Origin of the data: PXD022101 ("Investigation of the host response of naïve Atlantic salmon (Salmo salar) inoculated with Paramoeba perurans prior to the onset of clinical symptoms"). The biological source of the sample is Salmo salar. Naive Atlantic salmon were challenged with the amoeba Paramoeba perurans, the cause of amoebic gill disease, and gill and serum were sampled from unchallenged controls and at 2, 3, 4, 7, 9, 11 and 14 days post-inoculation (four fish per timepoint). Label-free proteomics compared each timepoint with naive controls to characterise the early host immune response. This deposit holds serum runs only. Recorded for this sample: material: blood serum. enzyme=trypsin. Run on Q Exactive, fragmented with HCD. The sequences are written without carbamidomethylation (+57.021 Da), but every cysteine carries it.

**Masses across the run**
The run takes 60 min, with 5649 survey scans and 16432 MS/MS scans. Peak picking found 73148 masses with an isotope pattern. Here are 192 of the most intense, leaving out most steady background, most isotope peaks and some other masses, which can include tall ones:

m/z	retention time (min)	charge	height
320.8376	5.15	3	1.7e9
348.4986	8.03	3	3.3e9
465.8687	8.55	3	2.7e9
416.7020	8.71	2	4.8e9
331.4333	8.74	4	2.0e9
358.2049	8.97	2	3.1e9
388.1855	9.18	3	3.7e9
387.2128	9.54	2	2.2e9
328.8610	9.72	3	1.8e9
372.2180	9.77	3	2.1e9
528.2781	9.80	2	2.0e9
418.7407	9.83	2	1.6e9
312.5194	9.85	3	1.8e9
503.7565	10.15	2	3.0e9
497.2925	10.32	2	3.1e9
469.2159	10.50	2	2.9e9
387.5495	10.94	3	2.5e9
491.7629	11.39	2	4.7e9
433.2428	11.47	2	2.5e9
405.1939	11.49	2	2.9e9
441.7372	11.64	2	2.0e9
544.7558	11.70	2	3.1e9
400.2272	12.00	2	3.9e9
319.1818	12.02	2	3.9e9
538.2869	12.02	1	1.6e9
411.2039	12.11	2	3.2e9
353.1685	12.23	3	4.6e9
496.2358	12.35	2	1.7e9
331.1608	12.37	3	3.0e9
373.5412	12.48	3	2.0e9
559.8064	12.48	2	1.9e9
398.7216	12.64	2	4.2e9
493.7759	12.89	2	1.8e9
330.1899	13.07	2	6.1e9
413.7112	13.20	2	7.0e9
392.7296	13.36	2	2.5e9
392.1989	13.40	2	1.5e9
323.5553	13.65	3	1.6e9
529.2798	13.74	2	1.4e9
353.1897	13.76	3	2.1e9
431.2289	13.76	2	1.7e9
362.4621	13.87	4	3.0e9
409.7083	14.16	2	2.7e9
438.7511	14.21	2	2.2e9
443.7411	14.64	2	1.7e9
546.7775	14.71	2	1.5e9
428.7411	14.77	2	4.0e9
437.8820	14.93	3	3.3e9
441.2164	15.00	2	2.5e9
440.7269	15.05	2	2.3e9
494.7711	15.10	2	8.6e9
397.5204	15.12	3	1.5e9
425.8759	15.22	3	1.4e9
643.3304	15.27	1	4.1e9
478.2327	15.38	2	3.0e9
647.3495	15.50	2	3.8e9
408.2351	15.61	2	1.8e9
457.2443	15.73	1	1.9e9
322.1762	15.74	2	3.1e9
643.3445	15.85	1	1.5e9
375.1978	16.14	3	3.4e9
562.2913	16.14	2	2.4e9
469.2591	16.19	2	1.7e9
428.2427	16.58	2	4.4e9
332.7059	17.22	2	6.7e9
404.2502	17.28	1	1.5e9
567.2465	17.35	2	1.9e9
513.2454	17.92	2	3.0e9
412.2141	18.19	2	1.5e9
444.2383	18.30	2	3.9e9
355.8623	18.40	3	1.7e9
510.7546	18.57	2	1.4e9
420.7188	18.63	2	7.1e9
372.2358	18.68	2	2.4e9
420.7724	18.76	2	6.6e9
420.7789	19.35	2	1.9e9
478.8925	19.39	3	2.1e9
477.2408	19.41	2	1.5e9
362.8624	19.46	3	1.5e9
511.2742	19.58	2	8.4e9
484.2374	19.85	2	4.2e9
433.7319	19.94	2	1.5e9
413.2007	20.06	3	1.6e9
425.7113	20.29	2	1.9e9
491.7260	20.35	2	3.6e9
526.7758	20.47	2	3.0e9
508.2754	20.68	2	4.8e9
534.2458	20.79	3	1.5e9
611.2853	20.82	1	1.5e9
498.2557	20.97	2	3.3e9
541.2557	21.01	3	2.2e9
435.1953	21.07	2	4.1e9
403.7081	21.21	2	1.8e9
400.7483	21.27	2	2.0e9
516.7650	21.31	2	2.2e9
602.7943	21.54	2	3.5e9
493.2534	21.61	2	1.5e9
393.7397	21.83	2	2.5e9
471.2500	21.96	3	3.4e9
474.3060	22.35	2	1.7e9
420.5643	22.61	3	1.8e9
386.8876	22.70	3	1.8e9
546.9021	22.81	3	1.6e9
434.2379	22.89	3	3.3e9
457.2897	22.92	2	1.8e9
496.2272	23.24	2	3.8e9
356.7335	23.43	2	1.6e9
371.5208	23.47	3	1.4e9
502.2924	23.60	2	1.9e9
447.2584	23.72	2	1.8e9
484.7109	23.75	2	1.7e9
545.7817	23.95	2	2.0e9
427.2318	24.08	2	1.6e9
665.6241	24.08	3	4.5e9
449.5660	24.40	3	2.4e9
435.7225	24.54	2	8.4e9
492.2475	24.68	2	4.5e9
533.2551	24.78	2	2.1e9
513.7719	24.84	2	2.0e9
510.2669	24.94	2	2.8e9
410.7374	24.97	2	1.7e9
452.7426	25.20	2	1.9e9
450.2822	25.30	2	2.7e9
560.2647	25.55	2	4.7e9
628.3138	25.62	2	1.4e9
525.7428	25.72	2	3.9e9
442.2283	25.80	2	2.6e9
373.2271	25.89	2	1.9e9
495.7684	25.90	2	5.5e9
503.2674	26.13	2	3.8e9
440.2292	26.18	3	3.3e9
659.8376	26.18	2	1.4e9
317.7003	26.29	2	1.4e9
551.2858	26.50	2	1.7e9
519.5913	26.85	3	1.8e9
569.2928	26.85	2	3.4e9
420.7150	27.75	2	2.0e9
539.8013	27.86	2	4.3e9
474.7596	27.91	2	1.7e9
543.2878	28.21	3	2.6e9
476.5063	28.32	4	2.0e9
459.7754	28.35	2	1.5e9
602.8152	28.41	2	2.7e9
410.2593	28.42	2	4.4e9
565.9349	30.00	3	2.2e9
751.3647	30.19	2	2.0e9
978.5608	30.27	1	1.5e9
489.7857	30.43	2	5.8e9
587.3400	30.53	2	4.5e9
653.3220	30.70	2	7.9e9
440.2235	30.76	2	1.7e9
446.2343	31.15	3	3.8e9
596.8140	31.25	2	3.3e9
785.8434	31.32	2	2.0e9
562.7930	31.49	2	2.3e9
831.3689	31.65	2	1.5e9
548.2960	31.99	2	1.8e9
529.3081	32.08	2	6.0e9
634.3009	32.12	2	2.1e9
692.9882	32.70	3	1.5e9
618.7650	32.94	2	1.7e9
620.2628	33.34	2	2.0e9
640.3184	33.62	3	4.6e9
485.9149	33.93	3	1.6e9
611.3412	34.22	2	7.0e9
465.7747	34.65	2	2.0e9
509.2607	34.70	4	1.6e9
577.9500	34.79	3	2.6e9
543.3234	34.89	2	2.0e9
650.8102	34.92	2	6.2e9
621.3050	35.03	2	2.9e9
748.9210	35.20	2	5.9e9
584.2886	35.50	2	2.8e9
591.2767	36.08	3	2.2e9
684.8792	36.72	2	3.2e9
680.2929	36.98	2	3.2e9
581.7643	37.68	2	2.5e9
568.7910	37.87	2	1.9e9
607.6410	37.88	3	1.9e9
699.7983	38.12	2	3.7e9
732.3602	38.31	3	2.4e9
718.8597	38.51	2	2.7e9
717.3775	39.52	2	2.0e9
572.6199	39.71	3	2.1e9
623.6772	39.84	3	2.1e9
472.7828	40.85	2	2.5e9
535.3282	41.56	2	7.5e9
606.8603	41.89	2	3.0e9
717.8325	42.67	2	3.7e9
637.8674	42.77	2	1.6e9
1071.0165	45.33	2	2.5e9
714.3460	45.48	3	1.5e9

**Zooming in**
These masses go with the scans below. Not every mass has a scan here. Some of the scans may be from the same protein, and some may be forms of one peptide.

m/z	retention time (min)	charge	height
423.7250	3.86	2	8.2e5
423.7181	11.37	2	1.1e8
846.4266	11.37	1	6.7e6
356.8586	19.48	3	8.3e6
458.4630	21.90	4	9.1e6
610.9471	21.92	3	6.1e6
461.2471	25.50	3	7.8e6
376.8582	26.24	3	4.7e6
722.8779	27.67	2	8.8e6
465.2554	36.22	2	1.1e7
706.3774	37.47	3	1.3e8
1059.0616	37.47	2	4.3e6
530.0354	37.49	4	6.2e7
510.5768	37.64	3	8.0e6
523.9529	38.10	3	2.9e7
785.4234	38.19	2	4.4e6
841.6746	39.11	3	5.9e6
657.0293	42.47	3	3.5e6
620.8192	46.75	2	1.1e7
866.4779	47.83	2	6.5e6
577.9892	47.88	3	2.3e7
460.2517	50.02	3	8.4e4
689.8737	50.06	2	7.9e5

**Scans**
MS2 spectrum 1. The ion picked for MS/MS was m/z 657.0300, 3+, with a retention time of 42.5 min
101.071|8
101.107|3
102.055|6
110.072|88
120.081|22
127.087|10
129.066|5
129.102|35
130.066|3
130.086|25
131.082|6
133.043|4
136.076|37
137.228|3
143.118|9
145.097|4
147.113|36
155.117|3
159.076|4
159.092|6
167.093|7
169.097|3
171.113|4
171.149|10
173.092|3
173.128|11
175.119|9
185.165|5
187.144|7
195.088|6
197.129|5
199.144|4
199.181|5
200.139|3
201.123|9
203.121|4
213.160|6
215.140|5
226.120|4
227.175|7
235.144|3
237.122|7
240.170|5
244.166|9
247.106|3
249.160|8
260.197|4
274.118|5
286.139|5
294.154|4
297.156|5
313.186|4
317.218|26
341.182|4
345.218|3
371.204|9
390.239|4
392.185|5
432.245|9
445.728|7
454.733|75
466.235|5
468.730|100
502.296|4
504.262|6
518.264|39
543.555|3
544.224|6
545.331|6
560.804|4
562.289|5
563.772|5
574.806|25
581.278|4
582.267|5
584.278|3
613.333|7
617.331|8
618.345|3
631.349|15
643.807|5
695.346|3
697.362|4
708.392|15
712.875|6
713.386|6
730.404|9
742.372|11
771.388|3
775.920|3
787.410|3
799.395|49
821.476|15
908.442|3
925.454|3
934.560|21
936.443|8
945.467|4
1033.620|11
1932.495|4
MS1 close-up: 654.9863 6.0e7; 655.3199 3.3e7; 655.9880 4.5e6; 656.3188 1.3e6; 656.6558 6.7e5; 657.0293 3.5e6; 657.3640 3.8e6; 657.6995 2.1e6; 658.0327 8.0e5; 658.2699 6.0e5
Leading candidate: RVDLEEGHVIIYIDGLK - tentative, 50%; else RVDLEEGHVIIYLDGLK - tentative, 50%
Mass alone cannot separate the I and L versions.
From: Alpha-2-macroglobulin isoform X1 (LOC106612540, A0ABM3FAX4)
Interpreted peaks (best match): 147.113 y1, 260.197 y2, 317.218 y3, 432.245 y4, 545.331 y5, 708.392 y6, 821.476 y7, 934.560 y8, 1033.620 y9, 371.204 b3, 613.333 b5, 742.372 b6, 799.395 b7, 468.730 b8^2, 518.264 b9^2, 574.806 b10^2, 631.349 b11^2, 712.875 b12^2, 129.102 y1-H2O, 130.086 y1-NH3, 120.081 b2-NH3^2, 143.118 internal-GL-CO, 167.093 internal-GH-CO, 171.113 internal-GL, 185.165 internal-VI-CO, 195.088 internal-GH, 199.181 internal-II-CO, 213.160 internal-VI, 227.175 internal-II, 286.139 internal-IDG, 294.154 internal-GHV, 390.239 internal-IIY, 101.107 K immonium, 102.055 E immonium, 110.072 H immonium, 136.076 Y immonium

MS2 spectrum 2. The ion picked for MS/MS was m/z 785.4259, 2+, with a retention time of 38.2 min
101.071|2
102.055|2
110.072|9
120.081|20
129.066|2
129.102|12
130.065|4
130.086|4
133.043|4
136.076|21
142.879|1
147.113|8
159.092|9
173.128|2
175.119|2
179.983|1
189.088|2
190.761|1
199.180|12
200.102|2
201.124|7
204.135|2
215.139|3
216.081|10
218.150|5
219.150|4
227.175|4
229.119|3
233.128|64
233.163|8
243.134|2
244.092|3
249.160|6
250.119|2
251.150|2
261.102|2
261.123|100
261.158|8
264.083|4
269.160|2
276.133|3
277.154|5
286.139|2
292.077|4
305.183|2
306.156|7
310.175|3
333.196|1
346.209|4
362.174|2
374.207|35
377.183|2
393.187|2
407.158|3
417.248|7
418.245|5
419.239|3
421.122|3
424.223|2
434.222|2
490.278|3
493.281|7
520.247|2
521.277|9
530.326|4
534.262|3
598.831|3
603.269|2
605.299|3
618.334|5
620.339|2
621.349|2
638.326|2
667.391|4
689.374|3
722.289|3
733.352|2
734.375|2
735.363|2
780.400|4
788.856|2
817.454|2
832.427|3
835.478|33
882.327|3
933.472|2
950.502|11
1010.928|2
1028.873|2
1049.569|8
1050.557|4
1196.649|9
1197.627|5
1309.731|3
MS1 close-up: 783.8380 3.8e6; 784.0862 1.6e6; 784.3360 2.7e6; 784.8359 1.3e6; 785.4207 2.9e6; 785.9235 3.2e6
Leading candidate: PYIFVDPAHIAQAK - confident, 99%
From: Alpha-2-macroglobulin isoform X1 (LOC106612540, A0ABM3FAX4)
Interpreted peaks: 147.113 y1, 218.150 y2, 346.209 y3, 417.248 y4, 530.326 y5, 667.391 y6, 835.478 y8, 418.245 y8^2, 950.502 y9, 1049.569 y10, 1196.649 y11, 598.831 y11^2, 1309.731 y12, 261.123 b2, 374.207 b3, 521.277 b4, 620.339 b5, 735.363 b6, 832.427 b7, 129.102 y1-H2O, 130.086 y1-NH3, 201.124 y2-NH3, 933.472 y9-NH3, 233.128 a2, 493.281 a4, 200.102 internal-AQ, 233.163 internal-IF-CO, 249.160 internal-YI-CO, 251.150 internal-HI, 261.158 internal-IF, 277.154 internal-YI, 306.156 internal-PAH, 362.174 internal-FVD, 419.239 internal-PAHI, 424.223 internal-YIF, 490.278 internal-PAHIA, 618.334 internal-PAHIAQ, 101.071 Q immonium, 110.072 H immonium, 120.081 F immonium, 136.076 Y immonium

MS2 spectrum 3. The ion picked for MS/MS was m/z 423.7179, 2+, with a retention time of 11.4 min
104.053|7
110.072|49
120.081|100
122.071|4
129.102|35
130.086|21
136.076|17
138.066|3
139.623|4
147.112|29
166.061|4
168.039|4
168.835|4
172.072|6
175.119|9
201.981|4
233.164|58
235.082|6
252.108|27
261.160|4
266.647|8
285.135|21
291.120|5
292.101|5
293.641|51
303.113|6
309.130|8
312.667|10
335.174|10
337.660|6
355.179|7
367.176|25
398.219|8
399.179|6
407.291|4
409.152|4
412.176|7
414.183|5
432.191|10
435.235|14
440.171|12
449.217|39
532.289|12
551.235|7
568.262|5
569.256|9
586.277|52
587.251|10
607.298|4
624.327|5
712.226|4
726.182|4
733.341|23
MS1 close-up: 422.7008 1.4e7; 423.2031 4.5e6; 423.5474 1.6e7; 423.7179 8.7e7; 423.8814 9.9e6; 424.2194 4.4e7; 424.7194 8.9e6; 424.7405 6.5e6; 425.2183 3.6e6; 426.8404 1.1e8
Leading candidate: LFHNGMK - fairly confident, 95%
From: Alpha-2-macroglobulin isoform X1 (LOC106612540, A0ABM3FAX4)
Interpreted peaks: 147.112 y1, 335.174 y3, 449.217 y4, 586.277 y5, 293.641 y5^2, 733.341 y6, 367.176 y6^2, 261.160 b2, 398.219 b3, 129.102 y1-H2O, 130.086 y1-NH3, 432.191 y4-NH3, 569.256 y5-NH3, 233.164 a2, 172.072 internal-NG, 252.108 internal-HN, 285.135 internal-FH, 303.113 internal-NGM, 309.130 internal-HNG, 399.179 internal-FHN, 440.171 internal-HNGM, 104.053 M immonium, 110.072 H immonium, 120.081 F immonium

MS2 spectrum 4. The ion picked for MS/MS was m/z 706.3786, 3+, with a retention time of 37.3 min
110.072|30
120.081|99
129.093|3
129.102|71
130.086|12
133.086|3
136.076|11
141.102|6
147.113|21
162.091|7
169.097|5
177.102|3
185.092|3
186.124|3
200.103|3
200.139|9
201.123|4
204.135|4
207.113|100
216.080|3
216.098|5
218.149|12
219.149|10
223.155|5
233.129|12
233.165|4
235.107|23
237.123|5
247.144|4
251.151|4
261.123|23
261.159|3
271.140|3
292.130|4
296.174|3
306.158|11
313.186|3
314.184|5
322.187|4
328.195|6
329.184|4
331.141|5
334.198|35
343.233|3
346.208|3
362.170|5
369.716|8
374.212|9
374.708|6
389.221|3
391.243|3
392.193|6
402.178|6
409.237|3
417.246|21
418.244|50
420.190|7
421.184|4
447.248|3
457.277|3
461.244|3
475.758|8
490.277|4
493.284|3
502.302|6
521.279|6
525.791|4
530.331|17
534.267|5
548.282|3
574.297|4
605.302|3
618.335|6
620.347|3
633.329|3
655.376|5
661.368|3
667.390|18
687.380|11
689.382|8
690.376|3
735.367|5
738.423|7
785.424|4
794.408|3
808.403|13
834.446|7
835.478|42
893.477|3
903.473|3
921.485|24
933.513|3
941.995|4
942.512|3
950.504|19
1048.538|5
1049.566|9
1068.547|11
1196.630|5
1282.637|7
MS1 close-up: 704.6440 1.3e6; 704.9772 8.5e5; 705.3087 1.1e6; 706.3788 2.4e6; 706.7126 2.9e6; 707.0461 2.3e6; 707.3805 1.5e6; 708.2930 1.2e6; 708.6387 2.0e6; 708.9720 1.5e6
Against scan 2, this peptide measures about 547.28 Da heavier. The peaks in common include that scan's y4, y5, y6, y8, y8^2, y9, y10 and y11. Shifted by that mass: that scan's b2 to 808.403 (b8 here), b3 to 921.485 (b9 here), b4 to 1068.547 (b10 here), b6 to 1282.637 (b12 here).
Leading candidate: SFGGAKPYIFVDPAHIAQAK - confident, 99%
From: Alpha-2-macroglobulin isoform X1 (LOC106612540, A0ABM3FAX4)
Interpreted peaks: 147.113 y1, 218.149 y2, 346.208 y3, 417.246 y4, 530.331 y5, 667.390 y6, 334.198 y6^2, 738.423 y7, 369.716 y7^2, 835.478 y8, 418.244 y8^2, 950.504 y9, 475.758 y9^2, 1049.566 y10, 1196.630 y11, 655.376 y12^2, 785.424 y14^2, 235.107 b2, 292.130 b3, 420.190 b5, 548.282 b6, 808.403 b8, 921.485 b9, 461.244 b9^2, 1068.547 b10, 1282.637 b12, 794.408 b15^2, 129.102 y1-H2O, 130.086 y1-NH3, 200.139 y2-H2O, 201.123 y2-NH3, 329.184 y3-NH3, 933.513 y18-NH3^2, 331.141 b4-H2O, 402.178 b5-H2O, 903.473 b9-H2O, 207.113 a2, 392.193 a5, 141.102 internal-PA-CO, 169.097 internal-PA, 200.103 internal-AQ, 219.149 internal-FV-CO, 223.155 internal-HI-CO, 233.129 internal-PY-CO, 233.165 internal-IF-CO, 247.144 internal-FV, 251.151 internal-HI, 261.123 internal-PY, 261.159 internal-IF, 271.140 internal-AQA, 306.158 internal-PAH, 313.186 internal-IAQ, 314.184 internal-GGAK, 322.187 internal-AHI, 362.170 internal-FVD, 389.221 internal-KPY, 421.184 internal-DPAH, 490.277 internal-PAHIA, 502.302 internal-KPYI, 521.279 internal-PYIF, 618.335 internal-PAHIAQ, 620.347 internal-PYIFV, 735.367 internal-PYIFVD, 110.072 H immonium, 120.081 F immonium, 136.076 Y immonium

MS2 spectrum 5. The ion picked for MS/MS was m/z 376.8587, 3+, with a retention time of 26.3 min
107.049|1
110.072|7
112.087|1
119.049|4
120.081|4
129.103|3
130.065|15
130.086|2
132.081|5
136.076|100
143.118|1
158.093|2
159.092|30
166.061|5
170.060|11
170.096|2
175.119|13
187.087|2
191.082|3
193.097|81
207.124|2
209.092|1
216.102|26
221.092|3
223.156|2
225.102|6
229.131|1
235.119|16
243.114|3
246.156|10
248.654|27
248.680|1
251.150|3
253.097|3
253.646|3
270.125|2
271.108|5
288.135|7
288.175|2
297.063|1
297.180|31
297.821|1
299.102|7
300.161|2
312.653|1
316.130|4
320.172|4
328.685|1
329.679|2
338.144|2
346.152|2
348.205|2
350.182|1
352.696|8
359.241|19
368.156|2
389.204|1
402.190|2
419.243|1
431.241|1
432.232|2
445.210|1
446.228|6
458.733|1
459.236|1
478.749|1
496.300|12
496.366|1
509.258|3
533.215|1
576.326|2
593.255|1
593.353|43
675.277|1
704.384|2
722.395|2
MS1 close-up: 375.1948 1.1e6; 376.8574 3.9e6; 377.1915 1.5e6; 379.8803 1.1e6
Leading candidate: GYWEPHLAR - confident, 99%
From: ferroxidase (f5, A0A1S3NXF1)
Interpreted peaks: 175.119 y1, 246.156 y2, 359.241 y3, 496.300 y4, 248.654 y4^2, 593.353 y5, 297.180 y5^2, 722.395 y6, 221.092 b2, 158.093 y1-NH3, 229.131 y2-NH3, 576.326 y5-NH3, 704.384 y6-H2O, 352.696 y6-H2O^2, 446.228 y7-NH3^2, 193.097 a2, 207.124 internal-PH-CO, 223.156 internal-HL-CO, 235.119 internal-PH, 251.150 internal-HL, 288.135 internal-WE-CO, 316.130 internal-WE, 348.205 internal-PHL, 419.243 internal-PHLA, 110.072 H immonium, 112.087 R-NH3 immonium, 136.076 Y immonium, 159.092 W immonium

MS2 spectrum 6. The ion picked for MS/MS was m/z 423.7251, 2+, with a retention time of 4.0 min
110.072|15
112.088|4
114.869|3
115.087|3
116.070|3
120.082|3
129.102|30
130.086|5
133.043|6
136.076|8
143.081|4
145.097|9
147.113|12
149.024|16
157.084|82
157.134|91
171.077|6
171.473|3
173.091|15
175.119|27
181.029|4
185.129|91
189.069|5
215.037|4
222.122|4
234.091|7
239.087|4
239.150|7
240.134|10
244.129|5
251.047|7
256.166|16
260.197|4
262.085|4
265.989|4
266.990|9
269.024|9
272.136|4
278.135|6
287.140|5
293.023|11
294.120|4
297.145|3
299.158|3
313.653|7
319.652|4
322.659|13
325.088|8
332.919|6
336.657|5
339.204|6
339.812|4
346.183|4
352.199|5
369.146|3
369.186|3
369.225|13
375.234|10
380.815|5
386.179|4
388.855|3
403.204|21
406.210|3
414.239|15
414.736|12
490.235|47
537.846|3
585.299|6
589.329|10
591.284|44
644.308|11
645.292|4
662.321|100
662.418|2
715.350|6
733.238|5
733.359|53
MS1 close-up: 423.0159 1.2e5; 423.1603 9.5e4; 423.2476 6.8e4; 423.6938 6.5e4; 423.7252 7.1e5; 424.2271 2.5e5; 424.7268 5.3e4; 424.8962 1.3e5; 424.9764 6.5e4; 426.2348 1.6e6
Leading candidate: IAATSGGNR - confident, 99%
From: Alpha-2-macroglobulin isoform X1 (LOC106612540, A0ABM3FAX4)
Interpreted peaks: 175.119 y1, 346.183 y3, 403.204 y4, 490.235 y5, 591.284 y6, 662.321 y7, 733.359 y8, 185.129 b2, 256.166 b3, 272.136 y2-NH3, 386.179 y4-NH3, 287.140 y6-H2O^2, 644.308 y7-H2O, 645.292 y7-NH3, 322.659 y7-H2O^2, 715.350 y8-H2O, 339.204 b4-H2O, 157.134 a2, 115.087 internal-AA-CO, 143.081 internal-AA, 145.097 internal-AT-CO, 173.091 internal-AT, 244.129 internal-AAT, 112.088 R-NH3 immonium

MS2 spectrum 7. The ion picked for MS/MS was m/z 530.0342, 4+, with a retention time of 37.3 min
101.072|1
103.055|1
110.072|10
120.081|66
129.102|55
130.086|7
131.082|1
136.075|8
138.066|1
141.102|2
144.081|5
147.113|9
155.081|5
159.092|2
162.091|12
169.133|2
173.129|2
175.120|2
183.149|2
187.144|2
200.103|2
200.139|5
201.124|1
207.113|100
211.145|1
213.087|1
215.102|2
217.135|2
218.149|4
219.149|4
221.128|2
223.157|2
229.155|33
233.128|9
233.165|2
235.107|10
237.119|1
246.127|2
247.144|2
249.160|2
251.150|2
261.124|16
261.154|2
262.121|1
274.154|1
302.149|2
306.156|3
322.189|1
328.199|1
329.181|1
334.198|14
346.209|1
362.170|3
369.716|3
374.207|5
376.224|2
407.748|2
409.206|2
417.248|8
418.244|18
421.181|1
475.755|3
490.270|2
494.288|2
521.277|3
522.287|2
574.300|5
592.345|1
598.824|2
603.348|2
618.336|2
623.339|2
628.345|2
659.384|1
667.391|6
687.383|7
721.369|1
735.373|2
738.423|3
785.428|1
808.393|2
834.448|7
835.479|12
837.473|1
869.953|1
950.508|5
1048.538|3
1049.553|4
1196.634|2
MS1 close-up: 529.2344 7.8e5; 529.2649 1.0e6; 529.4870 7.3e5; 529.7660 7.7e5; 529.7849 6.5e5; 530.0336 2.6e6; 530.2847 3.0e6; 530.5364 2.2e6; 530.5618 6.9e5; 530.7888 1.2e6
Same neutral mass as scan 4, at another charge and at about the same time. Recurring here: scan 4's y7, y7^2, y8, y8^2, y9, y9^2, y11 and y14^2.
Leading candidate: SFGGAKPYIFVDPAHIAQAK - confident, 99%
From: Alpha-2-macroglobulin isoform X1 (LOC106612540, A0ABM3FAX4)
Interpreted peaks: 147.113 y1, 218.149 y2, 346.209 y3, 417.248 y4, 667.391 y6, 334.198 y6^2, 738.423 y7, 369.716 y7^2, 835.479 y8, 418.244 y8^2, 950.508 y9, 475.755 y9^2, 1196.634 y11, 598.824 y11^2, 785.428 y14^2, 628.345 y18^3, 235.107 b2, 808.393 b8, 129.102 y1-H2O, 130.086 y1-NH3, 200.139 y2-H2O, 201.124 y2-NH3, 328.199 y3-H2O, 329.181 y3-NH3, 207.113 a2, 200.103 internal-AQ, 213.087 internal-DP, 215.102 internal-VD, 219.149 internal-FV-CO, 223.157 internal-HI-CO, 233.128 internal-PY-CO, 247.144 internal-FV, 251.150 internal-HI, 261.124 internal-PY, 262.121 internal-FGG, 306.156 internal-PAH, 322.189 internal-AHI, 362.170 internal-FVD, 374.207 internal-PYI, 421.181 internal-DPAH, 521.277 internal-PYIF, 618.336 internal-PAHIAQ, 735.373 internal-PYIFVD, 101.072 Q immonium, 110.072 H immonium, 120.081 F immonium, 136.075 Y immonium

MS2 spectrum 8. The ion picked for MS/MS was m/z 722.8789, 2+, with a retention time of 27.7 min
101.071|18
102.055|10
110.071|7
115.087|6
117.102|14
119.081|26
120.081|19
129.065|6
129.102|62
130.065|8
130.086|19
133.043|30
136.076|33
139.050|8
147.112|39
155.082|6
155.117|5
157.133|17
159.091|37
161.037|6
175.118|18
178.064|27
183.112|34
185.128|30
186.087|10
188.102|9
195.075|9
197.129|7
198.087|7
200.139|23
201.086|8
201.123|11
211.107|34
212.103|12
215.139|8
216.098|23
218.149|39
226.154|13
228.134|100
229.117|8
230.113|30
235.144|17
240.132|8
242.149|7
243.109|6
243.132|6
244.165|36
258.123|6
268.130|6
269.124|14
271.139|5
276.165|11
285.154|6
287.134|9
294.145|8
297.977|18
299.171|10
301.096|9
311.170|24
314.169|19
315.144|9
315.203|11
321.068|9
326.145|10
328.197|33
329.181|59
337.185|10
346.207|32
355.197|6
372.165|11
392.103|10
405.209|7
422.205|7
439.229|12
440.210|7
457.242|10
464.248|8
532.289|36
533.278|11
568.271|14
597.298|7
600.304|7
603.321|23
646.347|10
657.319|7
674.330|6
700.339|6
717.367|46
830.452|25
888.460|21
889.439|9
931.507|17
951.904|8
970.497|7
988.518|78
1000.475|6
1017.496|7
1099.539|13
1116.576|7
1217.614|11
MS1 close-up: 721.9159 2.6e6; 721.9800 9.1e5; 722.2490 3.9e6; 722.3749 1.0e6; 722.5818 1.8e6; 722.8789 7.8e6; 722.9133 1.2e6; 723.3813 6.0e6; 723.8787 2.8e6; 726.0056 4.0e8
Leading candidate: LNTQGTINAWQAK - confident, 99%
From: ferroxidase (f5, A0A1S3NXF1)
Interpreted peaks: 147.112 y1, 218.149 y2, 346.207 y3, 532.289 y4, 603.321 y5, 717.367 y6, 830.452 y7, 931.507 y8, 988.518 y9, 1116.576 y10, 1217.614 y11, 228.134 b2, 329.181 b3, 457.242 b4, 1099.539 b10, 129.102 y1-H2O, 130.086 y1-NH3, 201.123 y2-NH3, 328.197 y3-H2O, 700.339 y6-NH3, 970.497 y9-H2O, 600.304 y11-H2O^2, 211.107 b2-NH3, 311.170 b3-H2O, 439.229 b4-H2O, 440.210 b4-NH3, 597.298 b6-H2O, 200.139 a2, 186.087 internal-QG, 188.102 internal-NT-CO, 197.129 internal-TI-H2O, 198.087 internal-NT-H2O, 212.103 internal-TQ-H2O, 215.139 internal-TI, 216.098 internal-NT, 230.113 internal-TQ, 258.123 internal-AW, 269.124 internal-TQG-H2O, 287.134 internal-TQG, 299.171 internal-INA, 315.144 internal-WQ, 372.165 internal-NAW, 101.071 Q immonium, 159.091 W immonium
Likely also present: IAELENQLQETR (2+, m/z 722.38): 175.118 y1, 185.128 b2, 276.165 y2, 314.169 b3, 405.209 y3, 646.347 y5, 1017.496 y8

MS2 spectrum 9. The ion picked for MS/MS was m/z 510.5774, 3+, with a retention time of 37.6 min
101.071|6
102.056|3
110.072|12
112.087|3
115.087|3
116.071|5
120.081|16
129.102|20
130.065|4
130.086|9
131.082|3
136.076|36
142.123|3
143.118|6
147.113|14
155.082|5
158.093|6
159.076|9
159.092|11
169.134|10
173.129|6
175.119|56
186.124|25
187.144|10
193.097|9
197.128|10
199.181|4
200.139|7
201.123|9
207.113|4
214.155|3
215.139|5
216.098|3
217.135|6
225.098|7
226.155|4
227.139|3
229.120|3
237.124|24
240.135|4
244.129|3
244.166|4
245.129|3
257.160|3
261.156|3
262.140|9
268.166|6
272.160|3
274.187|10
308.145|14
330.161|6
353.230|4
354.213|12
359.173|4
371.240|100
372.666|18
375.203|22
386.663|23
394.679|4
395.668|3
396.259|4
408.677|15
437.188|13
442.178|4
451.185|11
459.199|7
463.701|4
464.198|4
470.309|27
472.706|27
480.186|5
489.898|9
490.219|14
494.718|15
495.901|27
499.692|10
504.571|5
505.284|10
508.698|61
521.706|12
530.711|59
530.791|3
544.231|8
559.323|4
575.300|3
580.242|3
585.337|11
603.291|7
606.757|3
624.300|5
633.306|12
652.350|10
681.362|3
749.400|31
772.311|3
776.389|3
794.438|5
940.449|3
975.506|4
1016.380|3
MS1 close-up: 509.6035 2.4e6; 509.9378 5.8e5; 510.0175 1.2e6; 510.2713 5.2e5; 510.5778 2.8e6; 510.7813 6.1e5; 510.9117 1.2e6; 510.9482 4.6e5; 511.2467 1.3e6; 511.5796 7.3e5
Leading candidate: TYSLAIEEDVPVR, carrying a calcium ion in place of two protons (+37.947 Da) at an undetermined site - fairly confident, 90%
From: Alpha-2-macroglobulin isoform X1 (LOC106612540, A0ABM3FAX4)
Interpreted peaks: 175.119 y1, 274.187 y2, 371.240 y3, 186.124 y3^2, 470.309 y4, 585.337 y5, 633.306 y11^2, 158.093 y1-NH3, 257.160 y2-NH3, 353.230 y3-H2O, 354.213 y3-NH3, 624.300 y11-H2O^2, 237.124 a2, 504.571 precursor-H2O^3, 272.160 internal-SLA, 102.056 E immonium, 112.087 R-NH3 immonium, 136.076 Y immonium

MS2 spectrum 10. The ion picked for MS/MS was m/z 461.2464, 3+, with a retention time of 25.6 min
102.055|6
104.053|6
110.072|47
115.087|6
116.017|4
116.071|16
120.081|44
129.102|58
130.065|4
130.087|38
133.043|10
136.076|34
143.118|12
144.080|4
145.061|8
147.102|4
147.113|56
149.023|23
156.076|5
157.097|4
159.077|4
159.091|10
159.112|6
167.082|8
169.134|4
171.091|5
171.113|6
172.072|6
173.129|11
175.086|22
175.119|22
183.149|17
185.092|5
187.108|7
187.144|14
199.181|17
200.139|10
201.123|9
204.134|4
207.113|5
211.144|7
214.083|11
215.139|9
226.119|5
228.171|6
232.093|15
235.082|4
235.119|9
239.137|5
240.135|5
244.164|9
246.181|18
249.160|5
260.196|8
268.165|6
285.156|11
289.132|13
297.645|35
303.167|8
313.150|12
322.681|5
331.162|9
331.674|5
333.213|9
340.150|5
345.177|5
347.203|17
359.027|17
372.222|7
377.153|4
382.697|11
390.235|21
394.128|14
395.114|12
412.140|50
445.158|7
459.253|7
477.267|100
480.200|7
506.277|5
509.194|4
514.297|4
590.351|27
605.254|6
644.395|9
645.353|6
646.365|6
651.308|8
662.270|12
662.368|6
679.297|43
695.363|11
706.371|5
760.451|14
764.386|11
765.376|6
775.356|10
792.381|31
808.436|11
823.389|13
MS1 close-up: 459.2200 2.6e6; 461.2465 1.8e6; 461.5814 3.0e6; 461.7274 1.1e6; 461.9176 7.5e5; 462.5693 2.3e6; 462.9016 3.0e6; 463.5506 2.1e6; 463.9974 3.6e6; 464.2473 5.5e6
Leading candidate: CNHPLGLISGSVK - confident, 99%
From: ferroxidase (f5, A0A1S3NXF1)
Interpreted peaks: 147.113 y1, 246.181 y2, 333.213 y3, 390.235 y4, 477.267 y5, 239.137 y5^2, 590.351 y6, 760.451 y8, 412.140 b3, 509.194 b4, 679.297 b6, 340.150 b6^2, 792.381 b7, 129.102 y1-H2O, 130.087 y1-NH3, 228.171 y2-H2O, 372.222 y4-H2O, 187.108 y4-NH3^2, 459.253 y5-H2O, 394.128 b3-H2O, 395.114 b3-NH3, 605.254 b5-NH3, 662.270 b6-NH3, 775.356 b7-NH3, 133.043 a1, 651.308 a6, 764.386 a7, 143.118 internal-LG-CO, 145.061 internal-SG, 171.113 internal-LG, 173.129 internal-IS-CO, 183.149 internal-PL-CO, 201.123 internal-IS, 211.144 internal-PL, 214.083 internal-SGS-H2O, 232.093 internal-SGS, 235.119 internal-HP, 268.165 internal-PLG, 331.162 internal-SGSV, 345.177 internal-ISGS, 110.072 H immonium

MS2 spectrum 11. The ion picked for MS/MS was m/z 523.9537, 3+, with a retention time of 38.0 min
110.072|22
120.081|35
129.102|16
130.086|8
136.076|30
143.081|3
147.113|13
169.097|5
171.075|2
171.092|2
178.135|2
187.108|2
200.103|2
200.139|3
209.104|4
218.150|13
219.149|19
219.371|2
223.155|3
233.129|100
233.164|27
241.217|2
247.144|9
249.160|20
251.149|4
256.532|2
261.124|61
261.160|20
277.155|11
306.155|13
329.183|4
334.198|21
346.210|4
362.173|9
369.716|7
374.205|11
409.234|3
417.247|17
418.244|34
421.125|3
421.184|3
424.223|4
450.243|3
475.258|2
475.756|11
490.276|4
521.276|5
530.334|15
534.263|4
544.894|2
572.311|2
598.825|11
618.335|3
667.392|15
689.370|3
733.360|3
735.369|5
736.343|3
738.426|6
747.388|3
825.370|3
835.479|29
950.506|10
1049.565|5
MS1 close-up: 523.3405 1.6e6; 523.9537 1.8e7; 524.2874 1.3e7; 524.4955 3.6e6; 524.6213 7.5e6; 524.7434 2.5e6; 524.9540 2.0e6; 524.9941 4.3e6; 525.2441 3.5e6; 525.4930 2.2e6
Same neutral mass as scan 2, in a different charge state and at about the same time. The peaks in common include scan 2's y4, y5, y6, y8, y8^2, y9, y10 and y11^2.
Leading candidate: PYIFVDPAHIAQAK - confident, 99%
From: Alpha-2-macroglobulin isoform X1 (LOC106612540, A0ABM3FAX4)
Interpreted peaks: 147.113 y1, 218.150 y2, 346.210 y3, 417.247 y4, 530.334 y5, 667.392 y6, 334.198 y6^2, 738.426 y7, 369.716 y7^2, 835.479 y8, 418.244 y8^2, 950.506 y9, 475.756 y9^2, 1049.565 y10, 598.825 y11^2, 261.124 b2, 374.205 b3, 521.276 b4, 735.369 b6, 129.102 y1-H2O, 130.086 y1-NH3, 200.139 y2-H2O, 329.183 y3-NH3, 233.129 a2, 169.097 internal-PA, 200.103 internal-AQ, 209.104 internal-AH, 219.149 internal-FV-CO, 223.155 internal-HI-CO, 233.164 internal-IF-CO, 247.144 internal-FV, 249.160 internal-YI-CO, 251.149 internal-HI, 261.160 internal-IF, 277.155 internal-YI, 306.155 internal-PAH, 362.173 internal-FVD, 421.184 internal-DPAH, 424.223 internal-YIF, 450.243 internal-HIAQ, 475.258 internal-IFVD, 490.276 internal-PAHIA, 618.335 internal-PAHIAQ, 110.072 H immonium, 120.081 F immonium, 136.076 Y immonium

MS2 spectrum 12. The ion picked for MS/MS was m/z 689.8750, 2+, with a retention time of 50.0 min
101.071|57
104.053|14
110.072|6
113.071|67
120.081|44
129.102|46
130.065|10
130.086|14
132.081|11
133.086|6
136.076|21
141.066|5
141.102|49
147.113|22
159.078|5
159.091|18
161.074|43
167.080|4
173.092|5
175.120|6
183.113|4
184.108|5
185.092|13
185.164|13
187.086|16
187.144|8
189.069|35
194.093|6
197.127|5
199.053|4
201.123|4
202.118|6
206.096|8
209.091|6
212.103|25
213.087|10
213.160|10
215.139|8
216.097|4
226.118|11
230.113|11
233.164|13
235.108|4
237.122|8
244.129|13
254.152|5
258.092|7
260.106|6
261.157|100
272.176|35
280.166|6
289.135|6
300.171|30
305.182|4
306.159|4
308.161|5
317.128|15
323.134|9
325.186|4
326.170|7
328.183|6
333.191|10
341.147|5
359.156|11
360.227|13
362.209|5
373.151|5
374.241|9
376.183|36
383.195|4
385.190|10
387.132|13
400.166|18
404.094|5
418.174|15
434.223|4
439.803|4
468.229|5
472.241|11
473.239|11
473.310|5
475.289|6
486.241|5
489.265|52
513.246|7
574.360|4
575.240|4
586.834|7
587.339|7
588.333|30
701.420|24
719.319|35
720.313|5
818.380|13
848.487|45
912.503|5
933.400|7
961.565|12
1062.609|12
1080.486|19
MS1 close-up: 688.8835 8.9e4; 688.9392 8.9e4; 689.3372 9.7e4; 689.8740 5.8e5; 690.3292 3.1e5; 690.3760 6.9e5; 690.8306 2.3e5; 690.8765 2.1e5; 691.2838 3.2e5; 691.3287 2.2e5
Leading candidate: GMQTLFLVLDNK - confident, 99%
From: ferroxidase (f5, A0A1S3NXF1)
Interpreted peaks: 147.113 y1, 261.157 y2, 376.183 y3, 489.265 y4, 588.333 y5, 701.420 y6, 848.487 y7, 961.565 y8, 1062.609 y9, 189.069 b2, 317.128 b3, 418.174 b4, 129.102 y1-H2O, 130.086 y1-NH3, 244.129 y2-NH3, 359.156 y3-NH3, 472.241 y4-NH3, 586.834 y10-H2O^2, 400.166 b4-H2O, 513.246 b5-H2O, 161.074 a2, 289.135 a3, 185.164 internal-LV-CO, 187.144 internal-TL-CO, 197.127 internal-TL-H2O, 202.118 internal-QT-CO, 212.103 internal-QT-H2O, 213.160 internal-LV, 215.139 internal-TL, 230.113 internal-QT, 260.106 internal-MQ, 360.227 internal-FLV, 362.209 internal-TLF, 374.241 internal-LFL, 473.310 internal-LFLV, 475.289 internal-TLFL, 101.071 Q immonium, 104.053 M immonium, 120.081 F immonium, 587.339 y10-H2O^2 iso1

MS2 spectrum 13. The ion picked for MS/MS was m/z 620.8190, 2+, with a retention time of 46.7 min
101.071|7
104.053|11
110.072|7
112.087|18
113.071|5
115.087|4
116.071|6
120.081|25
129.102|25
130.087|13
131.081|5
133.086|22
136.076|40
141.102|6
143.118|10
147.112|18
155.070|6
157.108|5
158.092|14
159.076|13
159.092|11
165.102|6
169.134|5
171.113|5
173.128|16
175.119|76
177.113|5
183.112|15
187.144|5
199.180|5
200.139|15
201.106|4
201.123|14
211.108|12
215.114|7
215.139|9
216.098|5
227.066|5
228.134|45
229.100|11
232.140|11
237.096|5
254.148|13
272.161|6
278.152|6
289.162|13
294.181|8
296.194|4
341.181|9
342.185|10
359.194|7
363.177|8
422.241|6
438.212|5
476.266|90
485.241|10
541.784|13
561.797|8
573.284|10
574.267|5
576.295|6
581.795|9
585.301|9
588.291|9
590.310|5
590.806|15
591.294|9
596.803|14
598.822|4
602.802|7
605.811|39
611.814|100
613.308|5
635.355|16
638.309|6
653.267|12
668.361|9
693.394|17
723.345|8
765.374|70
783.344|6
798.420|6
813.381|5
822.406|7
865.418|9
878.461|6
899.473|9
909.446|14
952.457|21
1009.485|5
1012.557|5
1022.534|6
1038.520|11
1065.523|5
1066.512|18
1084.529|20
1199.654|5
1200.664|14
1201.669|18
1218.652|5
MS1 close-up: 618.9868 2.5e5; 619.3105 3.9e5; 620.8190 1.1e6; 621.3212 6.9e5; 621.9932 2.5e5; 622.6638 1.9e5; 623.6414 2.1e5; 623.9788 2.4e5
Leading candidate: ASLSVLGDLMGR + a sodium ion in place of a proton (+21.982 Da) (site open) - fairly confident, 90%
From: Alpha-2-macroglobulin isoform X1 (LOC106612540, A0ABM3FAX4)
Interpreted peaks: 175.119 y1, 232.140 y2, 363.177 y3, 476.266 y4, 485.241 y9^2, 541.784 y10^2, 585.301 y11^2, 159.076 b2, 272.161 b3, 359.194 b4, 765.374 b8, 878.461 b9, 1009.485 b10, 1066.512 b11, 157.108 y1-H2O, 158.092 y1-NH3, 215.114 y2-NH3, 653.267 y6-NH3, 865.418 y8-NH3, 952.457 y9-NH3, 1065.523 y10-NH3, 576.295 y11-H2O^2, 254.148 b3-H2O, 341.181 b4-H2O, 131.081 a2, 1038.520 a11, 611.814 precursor-H2O^2, 143.118 internal-LG-CO, 171.113 internal-LG, 173.128 internal-SL-CO, 183.112 internal-SL-H2O, 201.123 internal-SL, 104.053 M immonium, 112.087 R-NH3 immonium

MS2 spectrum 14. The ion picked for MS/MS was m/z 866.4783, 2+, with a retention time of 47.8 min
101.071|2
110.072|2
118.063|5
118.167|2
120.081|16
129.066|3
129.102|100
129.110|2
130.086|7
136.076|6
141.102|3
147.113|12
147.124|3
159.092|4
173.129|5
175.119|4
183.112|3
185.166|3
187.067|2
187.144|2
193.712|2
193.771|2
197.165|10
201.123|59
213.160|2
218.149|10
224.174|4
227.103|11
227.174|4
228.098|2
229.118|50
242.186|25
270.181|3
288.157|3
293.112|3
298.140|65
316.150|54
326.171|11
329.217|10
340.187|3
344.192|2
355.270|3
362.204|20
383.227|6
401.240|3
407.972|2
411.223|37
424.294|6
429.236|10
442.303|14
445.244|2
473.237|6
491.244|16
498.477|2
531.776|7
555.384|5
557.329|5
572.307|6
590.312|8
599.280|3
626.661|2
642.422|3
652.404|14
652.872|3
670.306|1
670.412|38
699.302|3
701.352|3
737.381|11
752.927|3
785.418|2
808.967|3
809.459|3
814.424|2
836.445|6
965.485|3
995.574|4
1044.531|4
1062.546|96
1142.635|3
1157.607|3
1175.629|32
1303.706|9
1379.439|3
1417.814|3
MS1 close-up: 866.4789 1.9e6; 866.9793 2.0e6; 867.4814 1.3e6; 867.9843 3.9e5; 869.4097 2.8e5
Leading candidate: DISLKLPEVFVEGSAK - confident, 99%
From: Alpha-2-macroglobulin isoform X1 (LOC106612540, A0ABM3FAX4)
Interpreted peaks: 147.113 y1, 218.149 y2, 362.204 y4, 491.244 y5, 590.312 y6, 737.381 y7, 836.445 y8, 965.485 y9, 1062.546 y10, 531.776 y10^2, 1175.629 y11, 808.967 y15^2, 229.118 b2, 316.150 b3, 429.236 b4, 557.329 b5, 670.412 b6, 995.574 b9, 1142.635 b10, 129.102 y1-H2O, 130.086 y1-NH3, 344.192 y4-H2O, 473.237 y5-H2O, 572.307 y6-H2O, 1044.531 y10-H2O, 1157.607 y11-H2O, 298.140 b3-H2O, 411.223 b4-H2O, 652.404 b6-H2O, 201.123 a2, 288.157 a3, 401.240 a4, 227.103 internal-PE, 242.186 internal-LK, 326.171 internal-PEV, 329.217 internal-SLK, 340.187 internal-LPE, 355.270 internal-LKL, 442.303 internal-ISLK, 701.352 internal-PEVFVE, 120.081 F immonium

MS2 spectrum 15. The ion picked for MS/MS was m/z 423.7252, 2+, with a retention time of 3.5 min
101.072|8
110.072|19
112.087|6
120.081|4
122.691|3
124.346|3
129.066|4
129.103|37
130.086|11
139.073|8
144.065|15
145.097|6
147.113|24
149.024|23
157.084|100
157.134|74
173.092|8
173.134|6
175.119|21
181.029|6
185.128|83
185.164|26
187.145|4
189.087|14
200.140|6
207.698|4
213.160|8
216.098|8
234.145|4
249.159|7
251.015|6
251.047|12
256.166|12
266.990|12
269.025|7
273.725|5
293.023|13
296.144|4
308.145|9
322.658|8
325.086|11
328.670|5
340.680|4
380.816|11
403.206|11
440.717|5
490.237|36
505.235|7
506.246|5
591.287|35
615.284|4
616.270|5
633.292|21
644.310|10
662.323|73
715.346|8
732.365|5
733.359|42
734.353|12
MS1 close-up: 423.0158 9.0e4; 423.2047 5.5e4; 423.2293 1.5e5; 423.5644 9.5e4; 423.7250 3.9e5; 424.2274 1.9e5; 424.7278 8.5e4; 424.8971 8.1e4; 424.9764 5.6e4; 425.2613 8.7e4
Same precursor as scan 6. Recurring here: scan 6's b2, b3, y1, y4, y5, y6, y7 and y8.
Leading candidate: IAATSGGNR - confident, 99%
From: Alpha-2-macroglobulin isoform X1 (LOC106612540, A0ABM3FAX4)
Interpreted peaks: 175.119 y1, 403.206 y4, 490.237 y5, 591.287 y6, 296.144 y6^2, 662.323 y7, 733.359 y8, 185.128 b2, 256.166 b3, 644.310 y7-H2O, 322.658 y7-H2O^2, 715.346 y8-H2O, 157.134 a2, 145.097 internal-AT-CO, 173.092 internal-AT, 189.087 internal-TS, 112.087 R-NH3 immonium

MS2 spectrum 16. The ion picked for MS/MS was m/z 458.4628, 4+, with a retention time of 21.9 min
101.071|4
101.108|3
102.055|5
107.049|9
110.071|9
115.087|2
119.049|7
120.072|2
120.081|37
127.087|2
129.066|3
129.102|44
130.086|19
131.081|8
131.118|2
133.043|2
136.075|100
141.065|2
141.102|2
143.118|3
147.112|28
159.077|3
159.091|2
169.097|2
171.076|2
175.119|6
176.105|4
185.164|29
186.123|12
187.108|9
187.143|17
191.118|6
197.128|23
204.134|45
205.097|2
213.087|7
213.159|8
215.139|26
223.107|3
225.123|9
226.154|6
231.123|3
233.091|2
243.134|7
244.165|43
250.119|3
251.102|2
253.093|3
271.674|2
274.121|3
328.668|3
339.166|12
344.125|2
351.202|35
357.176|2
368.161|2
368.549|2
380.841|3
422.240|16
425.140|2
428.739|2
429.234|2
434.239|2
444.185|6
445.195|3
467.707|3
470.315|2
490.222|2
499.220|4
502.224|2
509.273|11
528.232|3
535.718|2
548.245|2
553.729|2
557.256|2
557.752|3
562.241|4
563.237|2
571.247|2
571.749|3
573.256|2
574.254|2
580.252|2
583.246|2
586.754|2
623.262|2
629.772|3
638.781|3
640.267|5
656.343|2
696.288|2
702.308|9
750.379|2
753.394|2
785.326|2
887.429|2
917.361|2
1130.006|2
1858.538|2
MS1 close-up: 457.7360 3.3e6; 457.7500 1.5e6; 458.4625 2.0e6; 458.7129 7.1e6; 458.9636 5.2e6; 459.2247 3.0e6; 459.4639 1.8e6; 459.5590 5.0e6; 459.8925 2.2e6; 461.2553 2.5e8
Leading candidate: ELNYKHDDGSYSAFGK - confident, 99%
From: Alpha-2-macroglobulin isoform X1 (LOC106612540, A0ABM3FAX4)
Interpreted peaks: 147.112 y1, 204.134 y2, 351.202 y3, 176.105 y3^2, 422.240 y4, 509.273 y5, 243.134 b2, 357.176 b3, 580.252 b10^2, 562.241 b15^3, 129.102 y1-H2O, 130.086 y1-NH3, 186.123 y2-H2O, 187.108 y2-NH3, 583.246 y11-H2O^2, 225.123 b2-H2O, 339.166 b3-H2O, 502.224 b4-H2O, 499.220 b8-H2O^2, 571.247 b10-H2O^2, 102.055 a1, 215.139 a2, 131.081 internal-SA-CO, 141.065 internal-SA-H2O, 159.077 internal-SA, 205.097 internal-FG, 223.107 internal-SY-CO, 233.091 internal-SY-H2O, 251.102 internal-SY, 253.093 internal-HD, 425.140 internal-HDDG, 101.108 K immonium, 110.071 H immonium, 120.081 F immonium, 136.075 Y immonium

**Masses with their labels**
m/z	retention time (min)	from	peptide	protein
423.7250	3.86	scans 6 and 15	IAATSGGNR	Alpha-2-macroglobulin isoform X1 (A0ABM3FAX4)
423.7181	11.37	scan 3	LFHNGMK	Alpha-2-macroglobulin isoform X1 (A0ABM3FAX4)
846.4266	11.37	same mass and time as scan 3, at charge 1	LFHNGMK	Alpha-2-macroglobulin isoform X1 (A0ABM3FAX4)
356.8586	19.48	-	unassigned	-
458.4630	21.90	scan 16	ELNYKHDDGSYSAFGK	Alpha-2-macroglobulin isoform X1 (A0ABM3FAX4)
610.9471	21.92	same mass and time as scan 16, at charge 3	ELNYKHDDGSYSAFGK	Alpha-2-macroglobulin isoform X1 (A0ABM3FAX4)
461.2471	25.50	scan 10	CNHPLGLISGSVK	ferroxidase (A0A1S3NXF1)
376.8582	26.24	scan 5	GYWEPHLAR	ferroxidase (A0A1S3NXF1)
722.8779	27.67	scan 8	LNTQGTINAWQAK	ferroxidase (A0A1S3NXF1)
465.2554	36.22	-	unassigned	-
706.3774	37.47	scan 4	SFGGAKPYIFVDPAHIAQAK	Alpha-2-macroglobulin isoform X1 (A0ABM3FAX4)
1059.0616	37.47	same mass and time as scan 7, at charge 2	SFGGAKPYIFVDPAHIAQAK	Alpha-2-macroglobulin isoform X1 (A0ABM3FAX4)
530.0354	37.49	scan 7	SFGGAKPYIFVDPAHIAQAK	Alpha-2-macroglobulin isoform X1 (A0ABM3FAX4)
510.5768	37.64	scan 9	TYSLAIEEDVPVR + a calcium ion in place of two protons (+37.947 Da) (site open)	Alpha-2-macroglobulin isoform X1 (A0ABM3FAX4)
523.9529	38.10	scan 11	PYIFVDPAHIAQAK	Alpha-2-macroglobulin isoform X1 (A0ABM3FAX4)
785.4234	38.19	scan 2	PYIFVDPAHIAQAK	Alpha-2-macroglobulin isoform X1 (A0ABM3FAX4)
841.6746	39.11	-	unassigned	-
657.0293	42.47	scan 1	RVDLEEGHVIIYIDGLK (I or L uncertain)	Alpha-2-macroglobulin isoform X1 (A0ABM3FAX4)
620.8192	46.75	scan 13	ASLSVLGDLMGR, carrying a sodium ion in place of a proton (+21.982 Da) at an undetermined site	Alpha-2-macroglobulin isoform X1 (A0ABM3FAX4)
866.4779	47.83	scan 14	DISLKLPEVFVEGSAK	Alpha-2-macroglobulin isoform X1 (A0ABM3FAX4)
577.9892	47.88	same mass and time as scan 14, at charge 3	DISLKLPEVFVEGSAK	Alpha-2-macroglobulin isoform X1 (A0ABM3FAX4)
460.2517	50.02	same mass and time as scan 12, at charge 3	GMQTLFLVLDNK	ferroxidase (A0A1S3NXF1)
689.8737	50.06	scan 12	GMQTLFLVLDNK	ferroxidase (A0A1S3NXF1)

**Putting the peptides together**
- Scans 1, 2, 3, 4, 6, 7, 9, 11, 13, 14, 15 and 16: 9 peptides of Alpha-2-macroglobulin isoform X1 (LOC106612540, A0ABM3FAX4). These scans cover residues 969-996, 1054-1069, 1085-1104, 1123-1129, 1205-1213, 1426-1442 and 1448-1460 of its 1496 residues.
- Scans 5, 8, 10 and 12: 4 peptides of ferroxidase (f5, A0A1S3NXF1). These scans cover residues 1721-1745, 1756-1764 and 1923-1935 of its 2044 residues.